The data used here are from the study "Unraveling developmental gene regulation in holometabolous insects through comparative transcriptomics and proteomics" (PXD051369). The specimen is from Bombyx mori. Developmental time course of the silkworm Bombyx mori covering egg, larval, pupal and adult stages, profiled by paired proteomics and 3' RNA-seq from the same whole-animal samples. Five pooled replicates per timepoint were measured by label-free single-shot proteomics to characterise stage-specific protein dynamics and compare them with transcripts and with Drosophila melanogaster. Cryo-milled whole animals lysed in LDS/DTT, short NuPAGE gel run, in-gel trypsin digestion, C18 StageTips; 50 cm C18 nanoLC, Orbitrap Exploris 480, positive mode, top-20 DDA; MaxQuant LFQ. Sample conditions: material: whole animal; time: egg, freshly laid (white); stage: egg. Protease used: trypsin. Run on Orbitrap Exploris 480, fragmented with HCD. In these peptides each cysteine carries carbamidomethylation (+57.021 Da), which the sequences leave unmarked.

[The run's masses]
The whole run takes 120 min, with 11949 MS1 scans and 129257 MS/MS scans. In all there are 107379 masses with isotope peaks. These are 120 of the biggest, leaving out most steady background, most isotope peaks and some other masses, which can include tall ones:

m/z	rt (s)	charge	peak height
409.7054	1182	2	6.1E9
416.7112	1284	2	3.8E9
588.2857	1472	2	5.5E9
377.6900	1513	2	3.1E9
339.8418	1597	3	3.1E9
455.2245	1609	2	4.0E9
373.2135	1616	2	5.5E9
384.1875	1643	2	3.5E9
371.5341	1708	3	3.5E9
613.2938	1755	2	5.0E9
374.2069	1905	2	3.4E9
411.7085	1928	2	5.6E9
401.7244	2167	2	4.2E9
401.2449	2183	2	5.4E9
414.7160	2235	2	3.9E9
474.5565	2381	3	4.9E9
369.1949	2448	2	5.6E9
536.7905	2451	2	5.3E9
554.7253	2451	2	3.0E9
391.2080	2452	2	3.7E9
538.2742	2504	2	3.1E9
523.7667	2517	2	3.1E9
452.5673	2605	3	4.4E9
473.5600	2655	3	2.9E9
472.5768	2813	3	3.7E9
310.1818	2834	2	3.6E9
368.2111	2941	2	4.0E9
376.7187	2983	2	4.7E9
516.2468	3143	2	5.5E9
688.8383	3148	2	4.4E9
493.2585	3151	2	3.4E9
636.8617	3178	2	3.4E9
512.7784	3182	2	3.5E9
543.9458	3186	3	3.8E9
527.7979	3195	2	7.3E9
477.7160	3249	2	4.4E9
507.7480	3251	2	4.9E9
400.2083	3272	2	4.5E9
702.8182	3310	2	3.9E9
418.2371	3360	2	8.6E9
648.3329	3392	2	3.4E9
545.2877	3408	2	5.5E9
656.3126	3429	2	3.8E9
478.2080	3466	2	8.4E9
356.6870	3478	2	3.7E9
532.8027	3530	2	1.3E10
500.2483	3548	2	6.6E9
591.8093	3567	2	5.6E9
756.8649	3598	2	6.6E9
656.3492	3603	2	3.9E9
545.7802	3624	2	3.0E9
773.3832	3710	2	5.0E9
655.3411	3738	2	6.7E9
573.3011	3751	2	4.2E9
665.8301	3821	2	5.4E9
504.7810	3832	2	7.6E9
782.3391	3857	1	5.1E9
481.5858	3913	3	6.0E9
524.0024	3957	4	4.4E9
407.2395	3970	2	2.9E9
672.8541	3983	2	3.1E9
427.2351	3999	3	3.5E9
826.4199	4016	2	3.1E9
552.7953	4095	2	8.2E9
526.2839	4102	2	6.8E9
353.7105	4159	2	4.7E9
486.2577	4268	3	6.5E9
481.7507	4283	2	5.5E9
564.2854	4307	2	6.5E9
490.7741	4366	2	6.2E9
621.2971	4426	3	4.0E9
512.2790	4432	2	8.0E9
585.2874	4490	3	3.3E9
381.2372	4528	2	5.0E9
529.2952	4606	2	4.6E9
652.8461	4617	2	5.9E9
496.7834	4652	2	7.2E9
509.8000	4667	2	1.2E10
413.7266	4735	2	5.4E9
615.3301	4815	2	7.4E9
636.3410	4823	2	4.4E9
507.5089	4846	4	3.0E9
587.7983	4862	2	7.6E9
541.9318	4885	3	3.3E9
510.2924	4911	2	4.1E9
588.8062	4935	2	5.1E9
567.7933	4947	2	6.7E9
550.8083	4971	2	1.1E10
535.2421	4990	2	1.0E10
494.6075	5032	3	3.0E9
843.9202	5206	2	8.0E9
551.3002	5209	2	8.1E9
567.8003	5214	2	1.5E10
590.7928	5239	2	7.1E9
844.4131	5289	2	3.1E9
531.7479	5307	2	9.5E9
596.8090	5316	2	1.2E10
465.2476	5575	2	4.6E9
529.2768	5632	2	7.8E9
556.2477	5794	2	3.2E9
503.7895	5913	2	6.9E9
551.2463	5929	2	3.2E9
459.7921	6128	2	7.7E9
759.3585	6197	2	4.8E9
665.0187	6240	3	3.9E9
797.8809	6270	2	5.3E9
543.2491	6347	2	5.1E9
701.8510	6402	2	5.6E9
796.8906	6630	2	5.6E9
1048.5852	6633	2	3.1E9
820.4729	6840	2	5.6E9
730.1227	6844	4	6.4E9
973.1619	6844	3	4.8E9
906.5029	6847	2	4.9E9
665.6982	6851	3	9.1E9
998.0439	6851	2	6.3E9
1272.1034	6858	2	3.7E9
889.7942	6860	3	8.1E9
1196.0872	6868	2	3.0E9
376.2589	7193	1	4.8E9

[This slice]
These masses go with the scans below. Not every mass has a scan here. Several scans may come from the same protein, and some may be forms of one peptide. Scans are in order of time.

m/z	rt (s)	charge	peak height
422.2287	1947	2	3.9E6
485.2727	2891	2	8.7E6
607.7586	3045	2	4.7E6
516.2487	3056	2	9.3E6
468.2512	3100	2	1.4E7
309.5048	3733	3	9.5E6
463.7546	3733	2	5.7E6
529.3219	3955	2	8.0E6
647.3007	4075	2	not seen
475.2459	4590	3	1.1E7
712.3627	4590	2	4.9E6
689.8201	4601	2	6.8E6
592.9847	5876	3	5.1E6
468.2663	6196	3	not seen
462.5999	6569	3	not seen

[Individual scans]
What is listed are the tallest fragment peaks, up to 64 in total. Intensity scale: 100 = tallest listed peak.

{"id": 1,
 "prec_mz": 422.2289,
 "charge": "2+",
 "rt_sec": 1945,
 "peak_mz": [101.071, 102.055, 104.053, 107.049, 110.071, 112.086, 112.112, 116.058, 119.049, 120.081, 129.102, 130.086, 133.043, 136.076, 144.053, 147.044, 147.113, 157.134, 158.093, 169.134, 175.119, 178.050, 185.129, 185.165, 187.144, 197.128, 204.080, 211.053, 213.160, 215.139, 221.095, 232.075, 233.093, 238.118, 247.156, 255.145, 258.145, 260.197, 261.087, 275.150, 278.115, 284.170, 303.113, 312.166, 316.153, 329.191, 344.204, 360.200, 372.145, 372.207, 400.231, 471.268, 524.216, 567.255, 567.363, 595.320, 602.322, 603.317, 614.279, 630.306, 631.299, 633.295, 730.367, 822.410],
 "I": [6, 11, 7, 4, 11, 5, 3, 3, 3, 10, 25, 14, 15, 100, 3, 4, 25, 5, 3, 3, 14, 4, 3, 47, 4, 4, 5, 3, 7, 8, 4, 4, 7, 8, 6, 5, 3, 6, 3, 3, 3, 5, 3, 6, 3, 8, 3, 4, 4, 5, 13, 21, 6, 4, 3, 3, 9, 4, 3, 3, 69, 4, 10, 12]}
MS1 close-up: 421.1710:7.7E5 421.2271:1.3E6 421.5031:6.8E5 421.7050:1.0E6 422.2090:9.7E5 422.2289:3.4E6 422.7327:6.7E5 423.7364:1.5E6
Candidate: LVCAAGPR
Assignment confidence: high
From: DNA damage-binding protein 1 (A0A8R2AJ91)
Annotated peaks: immonium R-NH3 112.086, immonium C(cam) 133.043, y1-NH3+ 158.093, y1+ 175.119, a2+ 185.165, b2+ 213.160, y2-NH3+ 255.145, int(CAA) 303.113, y3-NH3+ 312.166, y6++ 316.153, y3+ 329.191, y4+ 400.231, y5+ 471.268, y6+ 631.299, y7+ 730.367

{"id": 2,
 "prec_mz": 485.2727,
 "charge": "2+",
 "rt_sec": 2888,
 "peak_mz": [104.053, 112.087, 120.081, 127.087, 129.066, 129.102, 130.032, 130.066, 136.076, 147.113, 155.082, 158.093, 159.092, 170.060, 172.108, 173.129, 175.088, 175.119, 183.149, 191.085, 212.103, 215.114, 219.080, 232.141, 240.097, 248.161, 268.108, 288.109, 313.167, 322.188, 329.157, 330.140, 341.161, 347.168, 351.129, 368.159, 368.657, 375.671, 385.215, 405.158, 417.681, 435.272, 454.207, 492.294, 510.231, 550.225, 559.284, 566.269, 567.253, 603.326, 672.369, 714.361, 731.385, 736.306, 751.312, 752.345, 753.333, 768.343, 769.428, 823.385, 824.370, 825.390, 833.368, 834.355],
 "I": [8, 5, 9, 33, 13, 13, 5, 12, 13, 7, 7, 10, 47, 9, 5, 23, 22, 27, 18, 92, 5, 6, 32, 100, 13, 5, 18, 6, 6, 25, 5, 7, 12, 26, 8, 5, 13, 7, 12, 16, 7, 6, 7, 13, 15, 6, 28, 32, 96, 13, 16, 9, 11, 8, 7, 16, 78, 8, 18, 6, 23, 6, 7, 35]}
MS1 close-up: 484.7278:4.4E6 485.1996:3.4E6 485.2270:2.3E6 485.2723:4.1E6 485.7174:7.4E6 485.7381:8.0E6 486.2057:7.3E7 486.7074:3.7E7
Candidate: TVPLGETPR
Assignment confidence: fairly high
From: DNA damage-binding protein 1 (A0A8R2AJ91)
Annotated peaks: immonium R-NH3 112.087, y1-NH3+ 158.093, a2+ 173.129, y1+ 175.119, y7++ 385.215, y5+ 559.284, y6+ 672.369, y7+ 769.428

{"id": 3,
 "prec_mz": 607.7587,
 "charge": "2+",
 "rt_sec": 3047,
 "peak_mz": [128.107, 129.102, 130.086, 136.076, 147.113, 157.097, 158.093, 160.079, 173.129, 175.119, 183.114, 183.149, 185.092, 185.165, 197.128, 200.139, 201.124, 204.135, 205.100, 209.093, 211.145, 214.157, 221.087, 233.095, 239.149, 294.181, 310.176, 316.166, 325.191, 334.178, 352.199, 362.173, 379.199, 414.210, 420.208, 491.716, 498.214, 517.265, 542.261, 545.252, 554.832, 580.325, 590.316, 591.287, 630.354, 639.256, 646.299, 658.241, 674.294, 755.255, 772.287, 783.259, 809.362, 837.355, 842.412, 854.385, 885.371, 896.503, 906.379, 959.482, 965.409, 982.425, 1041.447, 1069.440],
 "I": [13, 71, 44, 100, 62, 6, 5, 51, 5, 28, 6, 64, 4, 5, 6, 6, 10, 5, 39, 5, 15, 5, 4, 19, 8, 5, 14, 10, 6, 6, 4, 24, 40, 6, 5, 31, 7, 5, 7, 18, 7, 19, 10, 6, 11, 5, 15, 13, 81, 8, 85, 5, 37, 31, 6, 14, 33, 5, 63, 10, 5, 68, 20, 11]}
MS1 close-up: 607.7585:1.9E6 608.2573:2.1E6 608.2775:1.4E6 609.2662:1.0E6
Candidate: MTPINCYCR
Assignment confidence: high
From: DNA damage-binding protein 1 (A0A8R2AJ91)
Annotated peaks: immonium Y 136.076, y1-NH3+ 158.093, y1+ 175.119, a2+ 205.100, b2+ 233.095, y7++ 491.716, y3+ 498.214, y4+ 658.241, y5-NH3+ 755.255, y5+ 772.287, y6+ 885.371, y7+ 982.425

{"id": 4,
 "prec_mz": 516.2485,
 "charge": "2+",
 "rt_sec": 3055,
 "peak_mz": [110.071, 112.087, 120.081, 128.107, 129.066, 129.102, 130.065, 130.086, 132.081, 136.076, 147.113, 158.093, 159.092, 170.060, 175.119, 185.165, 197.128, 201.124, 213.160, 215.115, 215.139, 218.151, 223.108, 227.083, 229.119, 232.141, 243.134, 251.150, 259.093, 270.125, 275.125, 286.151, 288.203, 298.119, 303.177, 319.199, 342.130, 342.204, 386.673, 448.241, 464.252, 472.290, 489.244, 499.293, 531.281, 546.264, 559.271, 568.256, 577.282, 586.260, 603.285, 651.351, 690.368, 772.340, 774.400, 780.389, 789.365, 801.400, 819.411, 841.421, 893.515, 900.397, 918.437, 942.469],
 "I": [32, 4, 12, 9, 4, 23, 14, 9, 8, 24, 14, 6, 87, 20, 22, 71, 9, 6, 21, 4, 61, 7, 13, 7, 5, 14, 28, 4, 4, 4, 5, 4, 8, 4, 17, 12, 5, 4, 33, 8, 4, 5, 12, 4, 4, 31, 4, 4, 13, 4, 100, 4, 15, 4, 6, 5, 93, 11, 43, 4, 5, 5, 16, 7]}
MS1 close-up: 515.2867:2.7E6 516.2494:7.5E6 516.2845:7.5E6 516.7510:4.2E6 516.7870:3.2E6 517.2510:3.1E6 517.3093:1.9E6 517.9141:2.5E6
Candidate: LEWGGGEAGR
Assignment confidence: high
From: DNA damage-binding protein 1 (A0A8R2AJ91)
Annotated peaks: immonium R-NH3 112.087, int(AG) 129.066, y1-NH3+ 158.093, immonium W 159.092, y1+ 175.119, y2-NH3+ 215.115, a2+ 215.139, y2+ 232.141, b2+ 243.134, y3-NH3+ 286.151, y3+ 303.177, y8-NH3++ 386.673, y5+ 489.244, y6+ 546.264, y7-NH3+ 586.260, y7+ 603.285, y8-NH3+ 772.340, y8+ 789.365, y9-H2O+ 900.397

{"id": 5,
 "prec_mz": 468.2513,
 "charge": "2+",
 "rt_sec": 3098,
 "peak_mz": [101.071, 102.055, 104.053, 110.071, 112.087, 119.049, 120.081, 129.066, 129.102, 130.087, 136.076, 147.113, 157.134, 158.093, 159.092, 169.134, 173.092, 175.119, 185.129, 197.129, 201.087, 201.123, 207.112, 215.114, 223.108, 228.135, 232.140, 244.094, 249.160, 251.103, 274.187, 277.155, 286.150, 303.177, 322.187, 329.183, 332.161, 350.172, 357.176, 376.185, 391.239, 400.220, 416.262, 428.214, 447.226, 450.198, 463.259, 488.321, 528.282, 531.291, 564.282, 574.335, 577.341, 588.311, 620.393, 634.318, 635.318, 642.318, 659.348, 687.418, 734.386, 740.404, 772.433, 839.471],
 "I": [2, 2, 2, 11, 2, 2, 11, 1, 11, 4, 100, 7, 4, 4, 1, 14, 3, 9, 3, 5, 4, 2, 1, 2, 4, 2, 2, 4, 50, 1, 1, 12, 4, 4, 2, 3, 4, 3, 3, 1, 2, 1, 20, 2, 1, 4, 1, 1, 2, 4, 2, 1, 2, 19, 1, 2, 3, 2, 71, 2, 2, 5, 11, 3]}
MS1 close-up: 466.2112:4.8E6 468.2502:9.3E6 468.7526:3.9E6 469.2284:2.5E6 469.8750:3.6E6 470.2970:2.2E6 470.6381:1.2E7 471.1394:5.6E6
Candidate: YLAGDIAGR
Assignment confidence: high
From: DNA damage-binding protein 1 (A0A8R2AJ91)
Annotated peaks: int(AG-CO) 101.071, immonium R-NH3 112.087, int(AG) 129.066, immonium Y 136.076, int(LA-CO) 157.134, y1-NH3+ 158.093, y1+ 175.119, int(LA) 185.129, y2-NH3+ 215.114, y2+ 232.140, int(AGD) 244.094, a2+ 249.160, b2+ 277.155, y3-NH3+ 286.150, y3+ 303.177, int(LAGD) 357.176, y4+ 416.262, y5+ 531.291, y6+ 588.311, y7-NH3+ 642.318, y7+ 659.348, y8+ 772.433

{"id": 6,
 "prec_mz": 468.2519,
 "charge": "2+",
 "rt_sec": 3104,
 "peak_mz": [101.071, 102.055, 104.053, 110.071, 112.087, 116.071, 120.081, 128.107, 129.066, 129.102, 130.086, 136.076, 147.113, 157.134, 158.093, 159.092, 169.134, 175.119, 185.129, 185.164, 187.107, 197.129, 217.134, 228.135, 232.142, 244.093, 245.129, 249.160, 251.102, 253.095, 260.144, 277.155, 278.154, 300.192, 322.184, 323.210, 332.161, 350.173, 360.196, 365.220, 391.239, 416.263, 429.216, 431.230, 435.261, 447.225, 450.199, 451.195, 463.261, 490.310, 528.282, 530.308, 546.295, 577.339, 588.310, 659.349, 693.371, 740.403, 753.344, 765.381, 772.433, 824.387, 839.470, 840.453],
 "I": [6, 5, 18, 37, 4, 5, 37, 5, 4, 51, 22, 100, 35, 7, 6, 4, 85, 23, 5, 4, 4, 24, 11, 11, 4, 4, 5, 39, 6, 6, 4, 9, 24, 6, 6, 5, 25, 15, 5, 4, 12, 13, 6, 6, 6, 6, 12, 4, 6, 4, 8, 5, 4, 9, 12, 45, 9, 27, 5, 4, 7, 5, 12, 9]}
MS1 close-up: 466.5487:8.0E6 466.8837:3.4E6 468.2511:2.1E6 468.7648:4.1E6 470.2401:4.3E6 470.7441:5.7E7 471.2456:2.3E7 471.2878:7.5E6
Same precursor as scan 5 and at about the same time. The peaks in common include scan 5's b2+, y1+, y2+, y4+, y6+, y7+ and y8+.
Candidate: YLAGDIAGR
Assignment confidence: high
From: DNA damage-binding protein 1 (A0A8R2AJ91)
Annotated peaks: immonium R-NH3 112.087, immonium Y 136.076, y1-NH3+ 158.093, y1+ 175.119, y2+ 232.142, int(AGD) 244.093, a2+ 249.160, b2+ 277.155, y4+ 416.263, y6+ 588.310, y7+ 659.349, y8+ 772.433

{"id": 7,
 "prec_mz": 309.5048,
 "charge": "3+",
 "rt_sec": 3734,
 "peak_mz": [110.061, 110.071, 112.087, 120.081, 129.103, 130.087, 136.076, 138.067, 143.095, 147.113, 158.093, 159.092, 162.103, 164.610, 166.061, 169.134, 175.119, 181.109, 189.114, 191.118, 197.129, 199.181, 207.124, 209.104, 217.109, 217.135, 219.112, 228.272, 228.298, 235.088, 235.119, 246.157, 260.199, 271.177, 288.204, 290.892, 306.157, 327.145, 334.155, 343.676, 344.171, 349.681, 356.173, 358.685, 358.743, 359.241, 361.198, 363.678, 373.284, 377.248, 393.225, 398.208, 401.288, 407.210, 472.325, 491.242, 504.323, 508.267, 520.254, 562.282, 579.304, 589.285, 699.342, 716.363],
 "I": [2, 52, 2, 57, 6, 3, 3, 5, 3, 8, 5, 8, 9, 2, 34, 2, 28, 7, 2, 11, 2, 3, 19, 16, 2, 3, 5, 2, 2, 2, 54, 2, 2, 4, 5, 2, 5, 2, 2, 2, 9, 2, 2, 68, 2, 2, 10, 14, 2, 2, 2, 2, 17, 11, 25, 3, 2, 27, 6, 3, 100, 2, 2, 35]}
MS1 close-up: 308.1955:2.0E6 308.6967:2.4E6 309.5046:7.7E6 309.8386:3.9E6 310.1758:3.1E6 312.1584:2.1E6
Candidate: IPHAFWR
Assignment confidence: high
From: DNA damage-binding protein 1 (A0A8R2AJ91)
Annotated peaks: immonium H 110.071, immonium R-NH3 112.087, immonium F 120.081, y1-NH3+ 158.093, immonium W 159.092, y1+ 175.119, int(HA-CO) 181.109, int(AF-CO) 191.118, int(PH-CO) 207.124, int(HA) 209.104, int(AF) 219.112, int(PH) 235.119, int(PHA) 306.157, int(FW) 334.155, y2-NH3+ 344.171, int(HAF) 356.173, y5++ 358.685, y2+ 361.198, y6++ 407.210, y3-NH3+ 491.242, y3+ 508.267, y4-NH3+ 562.282, y4+ 579.304, y5-NH3+ 699.342, y5+ 716.363

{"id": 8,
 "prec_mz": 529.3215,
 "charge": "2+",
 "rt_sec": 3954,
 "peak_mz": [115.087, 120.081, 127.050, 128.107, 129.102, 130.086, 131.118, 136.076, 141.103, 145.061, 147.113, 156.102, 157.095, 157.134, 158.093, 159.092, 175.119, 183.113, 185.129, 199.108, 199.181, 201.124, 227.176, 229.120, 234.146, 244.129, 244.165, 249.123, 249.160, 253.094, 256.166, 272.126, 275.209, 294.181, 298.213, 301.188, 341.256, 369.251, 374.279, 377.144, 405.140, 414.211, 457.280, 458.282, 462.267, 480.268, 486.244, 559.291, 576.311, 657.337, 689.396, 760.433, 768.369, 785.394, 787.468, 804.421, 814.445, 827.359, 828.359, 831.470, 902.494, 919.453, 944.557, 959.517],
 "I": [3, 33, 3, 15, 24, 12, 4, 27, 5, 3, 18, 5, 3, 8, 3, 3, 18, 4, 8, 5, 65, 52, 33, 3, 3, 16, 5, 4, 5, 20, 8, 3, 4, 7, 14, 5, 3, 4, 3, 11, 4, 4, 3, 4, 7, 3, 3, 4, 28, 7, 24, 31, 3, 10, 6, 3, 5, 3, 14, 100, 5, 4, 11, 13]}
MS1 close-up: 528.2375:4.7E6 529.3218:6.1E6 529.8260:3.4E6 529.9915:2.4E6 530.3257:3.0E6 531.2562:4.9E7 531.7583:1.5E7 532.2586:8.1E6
Candidate: LLAAINSTVR
Assignment confidence: high
From: DNA damage-binding protein 1 (A0A8R2AJ91)
Annotated peaks: int(LA-CO) 157.134, y1-NH3+ 158.093, y1+ 175.119, int(TV-H2O) 183.113, int(LA) 185.129, a2+ 199.181, int(TV) 201.124, b2+ 227.176, int(LAA) 256.166, b3+ 298.213, a4+ 341.256, b4+ 369.251, y4+ 462.267, y5+ 576.311, y6+ 689.396, y7+ 760.433, y8-NH3+ 814.445, y8+ 831.470, y9+ 944.557

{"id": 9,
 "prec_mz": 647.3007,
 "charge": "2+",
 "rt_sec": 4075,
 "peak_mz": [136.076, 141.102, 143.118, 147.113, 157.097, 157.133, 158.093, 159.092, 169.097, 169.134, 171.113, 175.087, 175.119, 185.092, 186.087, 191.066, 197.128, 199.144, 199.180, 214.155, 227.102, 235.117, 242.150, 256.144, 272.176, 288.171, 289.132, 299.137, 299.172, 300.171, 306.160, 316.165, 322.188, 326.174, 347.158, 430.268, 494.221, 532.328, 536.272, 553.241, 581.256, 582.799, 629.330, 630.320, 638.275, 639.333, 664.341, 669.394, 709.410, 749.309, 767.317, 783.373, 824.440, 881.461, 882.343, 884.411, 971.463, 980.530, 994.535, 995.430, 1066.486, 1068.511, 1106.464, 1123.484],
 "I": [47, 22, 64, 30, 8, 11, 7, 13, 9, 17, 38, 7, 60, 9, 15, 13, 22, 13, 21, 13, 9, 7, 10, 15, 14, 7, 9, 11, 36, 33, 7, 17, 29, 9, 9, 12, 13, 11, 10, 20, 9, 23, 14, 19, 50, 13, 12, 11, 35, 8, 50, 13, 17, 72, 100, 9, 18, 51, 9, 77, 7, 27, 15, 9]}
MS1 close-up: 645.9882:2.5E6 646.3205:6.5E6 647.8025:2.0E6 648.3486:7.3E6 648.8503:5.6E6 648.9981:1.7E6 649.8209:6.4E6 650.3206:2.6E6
Candidate: GLQIDEGSGMMR
Assignment confidence: high
From: DNA damage-binding protein 1 (A0A8R2AJ91)
Annotated peaks: a2+ 143.118, y1-NH3+ 158.093, b2+ 171.113, y1+ 175.119, int(LQ-CO) 214.155, int(LQ) 242.150, y2-NH3+ 289.132, b3+ 299.172, y2+ 306.160, y4+ 494.221, y10-H2O++ 553.241, y5+ 581.256, y6+ 638.275, y7-H2O+ 749.309, y7+ 767.317, y8+ 882.343, y9+ 995.430, y10-NH3+ 1106.464, y10+ 1123.484

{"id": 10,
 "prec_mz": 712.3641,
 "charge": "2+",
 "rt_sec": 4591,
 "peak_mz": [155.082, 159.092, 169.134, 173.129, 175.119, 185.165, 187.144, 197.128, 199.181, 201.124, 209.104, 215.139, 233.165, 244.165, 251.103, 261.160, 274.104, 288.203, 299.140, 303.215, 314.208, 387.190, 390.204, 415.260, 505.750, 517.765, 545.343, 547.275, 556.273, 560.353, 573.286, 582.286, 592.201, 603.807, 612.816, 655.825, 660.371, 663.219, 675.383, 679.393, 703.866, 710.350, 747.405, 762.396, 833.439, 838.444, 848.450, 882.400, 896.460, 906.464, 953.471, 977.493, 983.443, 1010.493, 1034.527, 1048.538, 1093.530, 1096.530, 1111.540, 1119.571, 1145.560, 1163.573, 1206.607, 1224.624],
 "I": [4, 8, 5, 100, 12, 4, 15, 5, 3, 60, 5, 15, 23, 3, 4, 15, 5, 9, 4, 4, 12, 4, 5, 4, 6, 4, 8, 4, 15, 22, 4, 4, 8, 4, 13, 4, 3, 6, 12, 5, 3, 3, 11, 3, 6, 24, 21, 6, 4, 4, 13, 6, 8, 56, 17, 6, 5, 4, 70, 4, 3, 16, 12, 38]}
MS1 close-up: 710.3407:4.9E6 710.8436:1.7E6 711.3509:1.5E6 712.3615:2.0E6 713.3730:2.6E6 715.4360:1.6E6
Candidate: LFEWTSDKELR
Assignment confidence: high
From: DNA damage-binding protein 1 (A0A8R2AJ91)
Annotated peaks: immonium W 159.092, y1+ 175.119, a2+ 233.165, b2+ 261.160, y2+ 288.203, b3+ 390.204, y8++ 517.765, y4+ 545.343, y9-H2O++ 573.286, y9++ 582.286, y10++ 655.825, y5+ 660.371, y6+ 747.405, y7+ 848.450, y8+ 1034.527, y9-H2O+ 1145.560, y9+ 1163.573

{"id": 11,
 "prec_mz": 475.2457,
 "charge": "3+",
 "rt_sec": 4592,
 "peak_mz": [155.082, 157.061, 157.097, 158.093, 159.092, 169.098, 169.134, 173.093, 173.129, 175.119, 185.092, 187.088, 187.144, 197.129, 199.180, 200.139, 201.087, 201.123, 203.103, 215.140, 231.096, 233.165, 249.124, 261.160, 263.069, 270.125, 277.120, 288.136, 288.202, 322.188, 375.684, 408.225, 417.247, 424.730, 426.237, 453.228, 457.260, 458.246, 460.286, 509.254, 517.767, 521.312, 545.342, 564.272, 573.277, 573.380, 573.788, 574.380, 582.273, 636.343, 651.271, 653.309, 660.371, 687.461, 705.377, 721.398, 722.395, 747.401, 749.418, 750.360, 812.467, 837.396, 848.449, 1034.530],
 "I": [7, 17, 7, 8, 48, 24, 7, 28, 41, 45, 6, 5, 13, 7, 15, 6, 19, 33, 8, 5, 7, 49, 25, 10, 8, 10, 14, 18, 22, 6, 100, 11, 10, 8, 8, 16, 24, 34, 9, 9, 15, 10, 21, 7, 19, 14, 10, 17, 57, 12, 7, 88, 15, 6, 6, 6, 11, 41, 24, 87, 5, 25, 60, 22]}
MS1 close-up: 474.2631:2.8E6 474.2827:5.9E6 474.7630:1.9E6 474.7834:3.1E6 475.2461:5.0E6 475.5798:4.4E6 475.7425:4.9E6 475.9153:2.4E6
The same neutral mass as scan 10, in a different charge state and at about the same time. Shared peaks include scan 10's y1+, y2+, y4+, y5+, y6+, y7+, y8+ and y8++.
Candidate: LFEWTSDKELR
Assignment confidence: high
From: DNA damage-binding protein 1 (A0A8R2AJ91)
Annotated peaks: y1-NH3+ 158.093, immonium W 159.092, y1+ 175.119, a2+ 233.165, b2+ 261.160, y2+ 288.202, y3+ 417.247, y7++ 424.730, y8-NH3++ 509.254, y8++ 517.767, y4+ 545.342, y5+ 660.371, y6+ 747.401, y7+ 848.449, y8+ 1034.530
Another precursor seems to contribute: ISPAEMFR (2+, m/z 475.74): b2+ 201.123, y2+ 322.188, y3+ 453.228, y4+ 582.273, y5+ 653.309, y6+ 750.360, y7+ 837.396

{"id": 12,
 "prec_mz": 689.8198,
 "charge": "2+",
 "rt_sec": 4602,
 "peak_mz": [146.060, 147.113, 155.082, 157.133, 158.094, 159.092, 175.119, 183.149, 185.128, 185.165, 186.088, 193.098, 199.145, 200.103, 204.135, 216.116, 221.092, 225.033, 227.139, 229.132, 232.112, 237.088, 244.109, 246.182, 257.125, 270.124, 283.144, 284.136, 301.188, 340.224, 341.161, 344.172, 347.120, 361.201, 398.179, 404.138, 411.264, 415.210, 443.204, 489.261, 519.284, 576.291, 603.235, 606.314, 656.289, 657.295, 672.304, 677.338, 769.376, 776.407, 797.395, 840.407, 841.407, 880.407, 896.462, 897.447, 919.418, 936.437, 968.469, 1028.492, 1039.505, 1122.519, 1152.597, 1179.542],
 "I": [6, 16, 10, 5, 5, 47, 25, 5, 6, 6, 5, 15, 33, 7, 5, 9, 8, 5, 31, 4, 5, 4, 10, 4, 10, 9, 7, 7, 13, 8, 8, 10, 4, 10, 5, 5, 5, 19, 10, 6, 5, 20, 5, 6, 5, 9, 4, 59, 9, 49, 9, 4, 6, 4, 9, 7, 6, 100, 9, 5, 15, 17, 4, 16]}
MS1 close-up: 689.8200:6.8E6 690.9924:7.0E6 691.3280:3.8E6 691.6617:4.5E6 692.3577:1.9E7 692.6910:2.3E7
Candidate: AGAGWCVTSQWR
Assignment confidence: high
From: DNA damage-binding protein 1 (A0A8R2AJ91)
Annotated peaks: y1-NH3+ 158.094, immonium W 159.092, y1+ 175.119, int(GAG) 186.088, b3+ 200.103, int(GW-CO) 216.116, a4+ 229.132, int(GW) 244.109, b4+ 257.125, y2-NH3+ 344.172, int(WC) 347.120, y2+ 361.201, int(GWC) 404.138, a5+ 415.210, b5+ 443.204, y3+ 489.261, y4+ 576.291, b6+ 603.235, y5+ 677.338, y6+ 776.407, y7-NH3+ 919.418, y7+ 936.437, y8+ 1122.519, y9+ 1179.542

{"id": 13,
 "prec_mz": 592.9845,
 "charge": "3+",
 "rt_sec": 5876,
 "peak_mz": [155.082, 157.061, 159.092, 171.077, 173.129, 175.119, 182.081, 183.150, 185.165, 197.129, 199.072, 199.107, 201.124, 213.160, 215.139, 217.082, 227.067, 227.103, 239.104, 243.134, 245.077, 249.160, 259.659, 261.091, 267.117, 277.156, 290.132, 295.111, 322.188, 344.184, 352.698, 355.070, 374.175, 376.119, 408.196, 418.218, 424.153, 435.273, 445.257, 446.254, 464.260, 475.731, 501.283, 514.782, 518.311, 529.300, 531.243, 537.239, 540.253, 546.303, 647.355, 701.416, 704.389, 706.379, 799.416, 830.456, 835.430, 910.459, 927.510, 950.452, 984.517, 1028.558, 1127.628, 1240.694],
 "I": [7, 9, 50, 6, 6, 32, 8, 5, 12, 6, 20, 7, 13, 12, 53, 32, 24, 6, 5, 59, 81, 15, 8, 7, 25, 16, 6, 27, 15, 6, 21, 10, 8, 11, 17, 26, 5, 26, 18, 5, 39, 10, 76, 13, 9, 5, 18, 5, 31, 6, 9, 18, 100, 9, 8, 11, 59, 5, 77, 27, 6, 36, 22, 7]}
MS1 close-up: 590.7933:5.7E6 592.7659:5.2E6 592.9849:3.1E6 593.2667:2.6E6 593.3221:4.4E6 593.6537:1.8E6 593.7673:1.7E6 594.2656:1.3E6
Candidate: LEMYLVTPEGLRPMK
Assignment confidence: high
From: DNA damage-binding protein 1 (A0A8R2AJ91)
Annotated peaks: a2+ 215.139, b2+ 243.134, b3+ 374.175, int(MYL) 408.196, int(EMY) 424.153, y8++ 464.260, y9++ 514.782, b4+ 537.239, y6+ 701.416, y7+ 830.456, y8+ 927.510, y9+ 1028.558, y10+ 1127.628

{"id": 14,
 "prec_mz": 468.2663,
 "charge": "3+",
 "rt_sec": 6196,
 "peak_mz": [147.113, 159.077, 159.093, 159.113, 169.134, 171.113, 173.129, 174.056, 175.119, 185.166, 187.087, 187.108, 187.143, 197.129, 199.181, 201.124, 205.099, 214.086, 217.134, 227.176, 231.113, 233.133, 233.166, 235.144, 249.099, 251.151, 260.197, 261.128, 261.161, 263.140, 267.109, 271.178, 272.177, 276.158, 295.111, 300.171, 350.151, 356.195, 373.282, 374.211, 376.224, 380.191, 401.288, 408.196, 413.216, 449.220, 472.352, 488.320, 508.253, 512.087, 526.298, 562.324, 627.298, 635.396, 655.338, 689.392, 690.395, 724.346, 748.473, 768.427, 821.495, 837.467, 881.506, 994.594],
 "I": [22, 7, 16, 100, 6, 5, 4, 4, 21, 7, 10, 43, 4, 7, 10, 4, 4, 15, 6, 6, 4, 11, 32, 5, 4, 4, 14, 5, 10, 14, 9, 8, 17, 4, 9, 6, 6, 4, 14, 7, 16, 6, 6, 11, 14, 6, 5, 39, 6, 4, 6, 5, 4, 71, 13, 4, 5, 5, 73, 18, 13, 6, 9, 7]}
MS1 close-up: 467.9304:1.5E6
Candidate: LFM(ox)LLLELHEK at M+1
Assignment confidence: high
From: DNA damage-binding protein 1 (A0A8R2AJ91)
Annotated peaks: y1+ 147.113, a2+ 233.166, b2+ 261.161, y2+ 276.158, b3+ 408.196, y3+ 413.216, y4+ 526.298, y5+ 655.338, y6+ 768.427, y7+ 881.506, y8+ 994.594

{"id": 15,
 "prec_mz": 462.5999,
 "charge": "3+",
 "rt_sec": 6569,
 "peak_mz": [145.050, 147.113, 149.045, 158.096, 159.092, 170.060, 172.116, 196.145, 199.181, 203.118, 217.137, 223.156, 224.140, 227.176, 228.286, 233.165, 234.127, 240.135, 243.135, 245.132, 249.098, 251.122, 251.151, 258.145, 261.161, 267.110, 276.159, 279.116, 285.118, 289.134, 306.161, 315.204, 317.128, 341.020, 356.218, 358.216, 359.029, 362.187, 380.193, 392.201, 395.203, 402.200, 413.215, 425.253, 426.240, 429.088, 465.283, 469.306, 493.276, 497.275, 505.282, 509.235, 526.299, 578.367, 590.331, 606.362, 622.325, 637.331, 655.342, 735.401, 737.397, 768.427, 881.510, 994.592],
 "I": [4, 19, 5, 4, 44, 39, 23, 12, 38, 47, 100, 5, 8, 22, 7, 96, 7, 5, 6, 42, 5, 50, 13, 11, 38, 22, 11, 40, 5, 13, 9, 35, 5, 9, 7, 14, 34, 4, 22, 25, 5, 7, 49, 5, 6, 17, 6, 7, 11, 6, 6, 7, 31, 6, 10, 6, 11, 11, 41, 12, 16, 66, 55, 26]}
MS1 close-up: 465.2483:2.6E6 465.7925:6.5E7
Candidate: LFMLLLELHEK
Assignment confidence: high
From: DNA damage-binding protein 1 (A0A8R2AJ91)
Annotated peaks: y1+ 147.113, a2+ 233.165, y2-H2O+ 258.145, b2+ 261.161, y2+ 276.159, int(LLE) 356.218, int(MLL) 358.216, int(ELH) 380.193, b3+ 392.201, y3-H2O+ 395.203, y3+ 413.215, int(LLLE) 469.306, int(LELH) 493.276, b4+ 505.282, int(ELHE) 509.235, y4+ 526.299, y5-H2O+ 637.331, y5+ 655.342, y6+ 768.427, y7+ 881.510, y8+ 994.592

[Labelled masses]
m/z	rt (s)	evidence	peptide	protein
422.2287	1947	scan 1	LVCAAGPR	DNA damage-binding protein 1 (A0A8R2AJ91)
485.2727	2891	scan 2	TVPLGETPR	DNA damage-binding protein 1 (A0A8R2AJ91)
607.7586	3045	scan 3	MTPINCYCR	DNA damage-binding protein 1 (A0A8R2AJ91)
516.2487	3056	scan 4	LEWGGGEAGR	DNA damage-binding protein 1 (A0A8R2AJ91)
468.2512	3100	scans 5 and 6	YLAGDIAGR	DNA damage-binding protein 1 (A0A8R2AJ91)
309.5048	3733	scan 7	IPHAFWR	DNA damage-binding protein 1 (A0A8R2AJ91)
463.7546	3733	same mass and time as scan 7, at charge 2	IPHAFWR	DNA damage-binding protein 1 (A0A8R2AJ91)
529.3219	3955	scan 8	LLAAINSTVR	DNA damage-binding protein 1 (A0A8R2AJ91)
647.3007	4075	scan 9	GLQIDEGSGMMR	DNA damage-binding protein 1 (A0A8R2AJ91)
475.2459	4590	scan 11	LFEWTSDKELR	DNA damage-binding protein 1 (A0A8R2AJ91)
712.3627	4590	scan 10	LFEWTSDKELR	DNA damage-binding protein 1 (A0A8R2AJ91)
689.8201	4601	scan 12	AGAGWCVTSQWR	DNA damage-binding protein 1 (A0A8R2AJ91)
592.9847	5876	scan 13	LEMYLVTPEGLRPMK	DNA damage-binding protein 1 (A0A8R2AJ91)
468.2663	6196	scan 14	LFM(ox)LLLELHEK at M+1	DNA damage-binding protein 1 (A0A8R2AJ91)
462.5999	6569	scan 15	LFMLLLELHEK	DNA damage-binding protein 1 (A0A8R2AJ91)

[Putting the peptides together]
- Scans 1, 2, 3, 4, 5, 6, 7, 8, 9, 10, 11, 12, 13, 14 and 15: 12 peptides of DNA damage-binding protein 1 (A0A8R2AJ91). These scans cover residues 39-53, 256-264, 272-291, 483-494, 509-516, 711-719, 740-749, 847-867, 1036-1042 and 1079-1090 of its 1108 residues.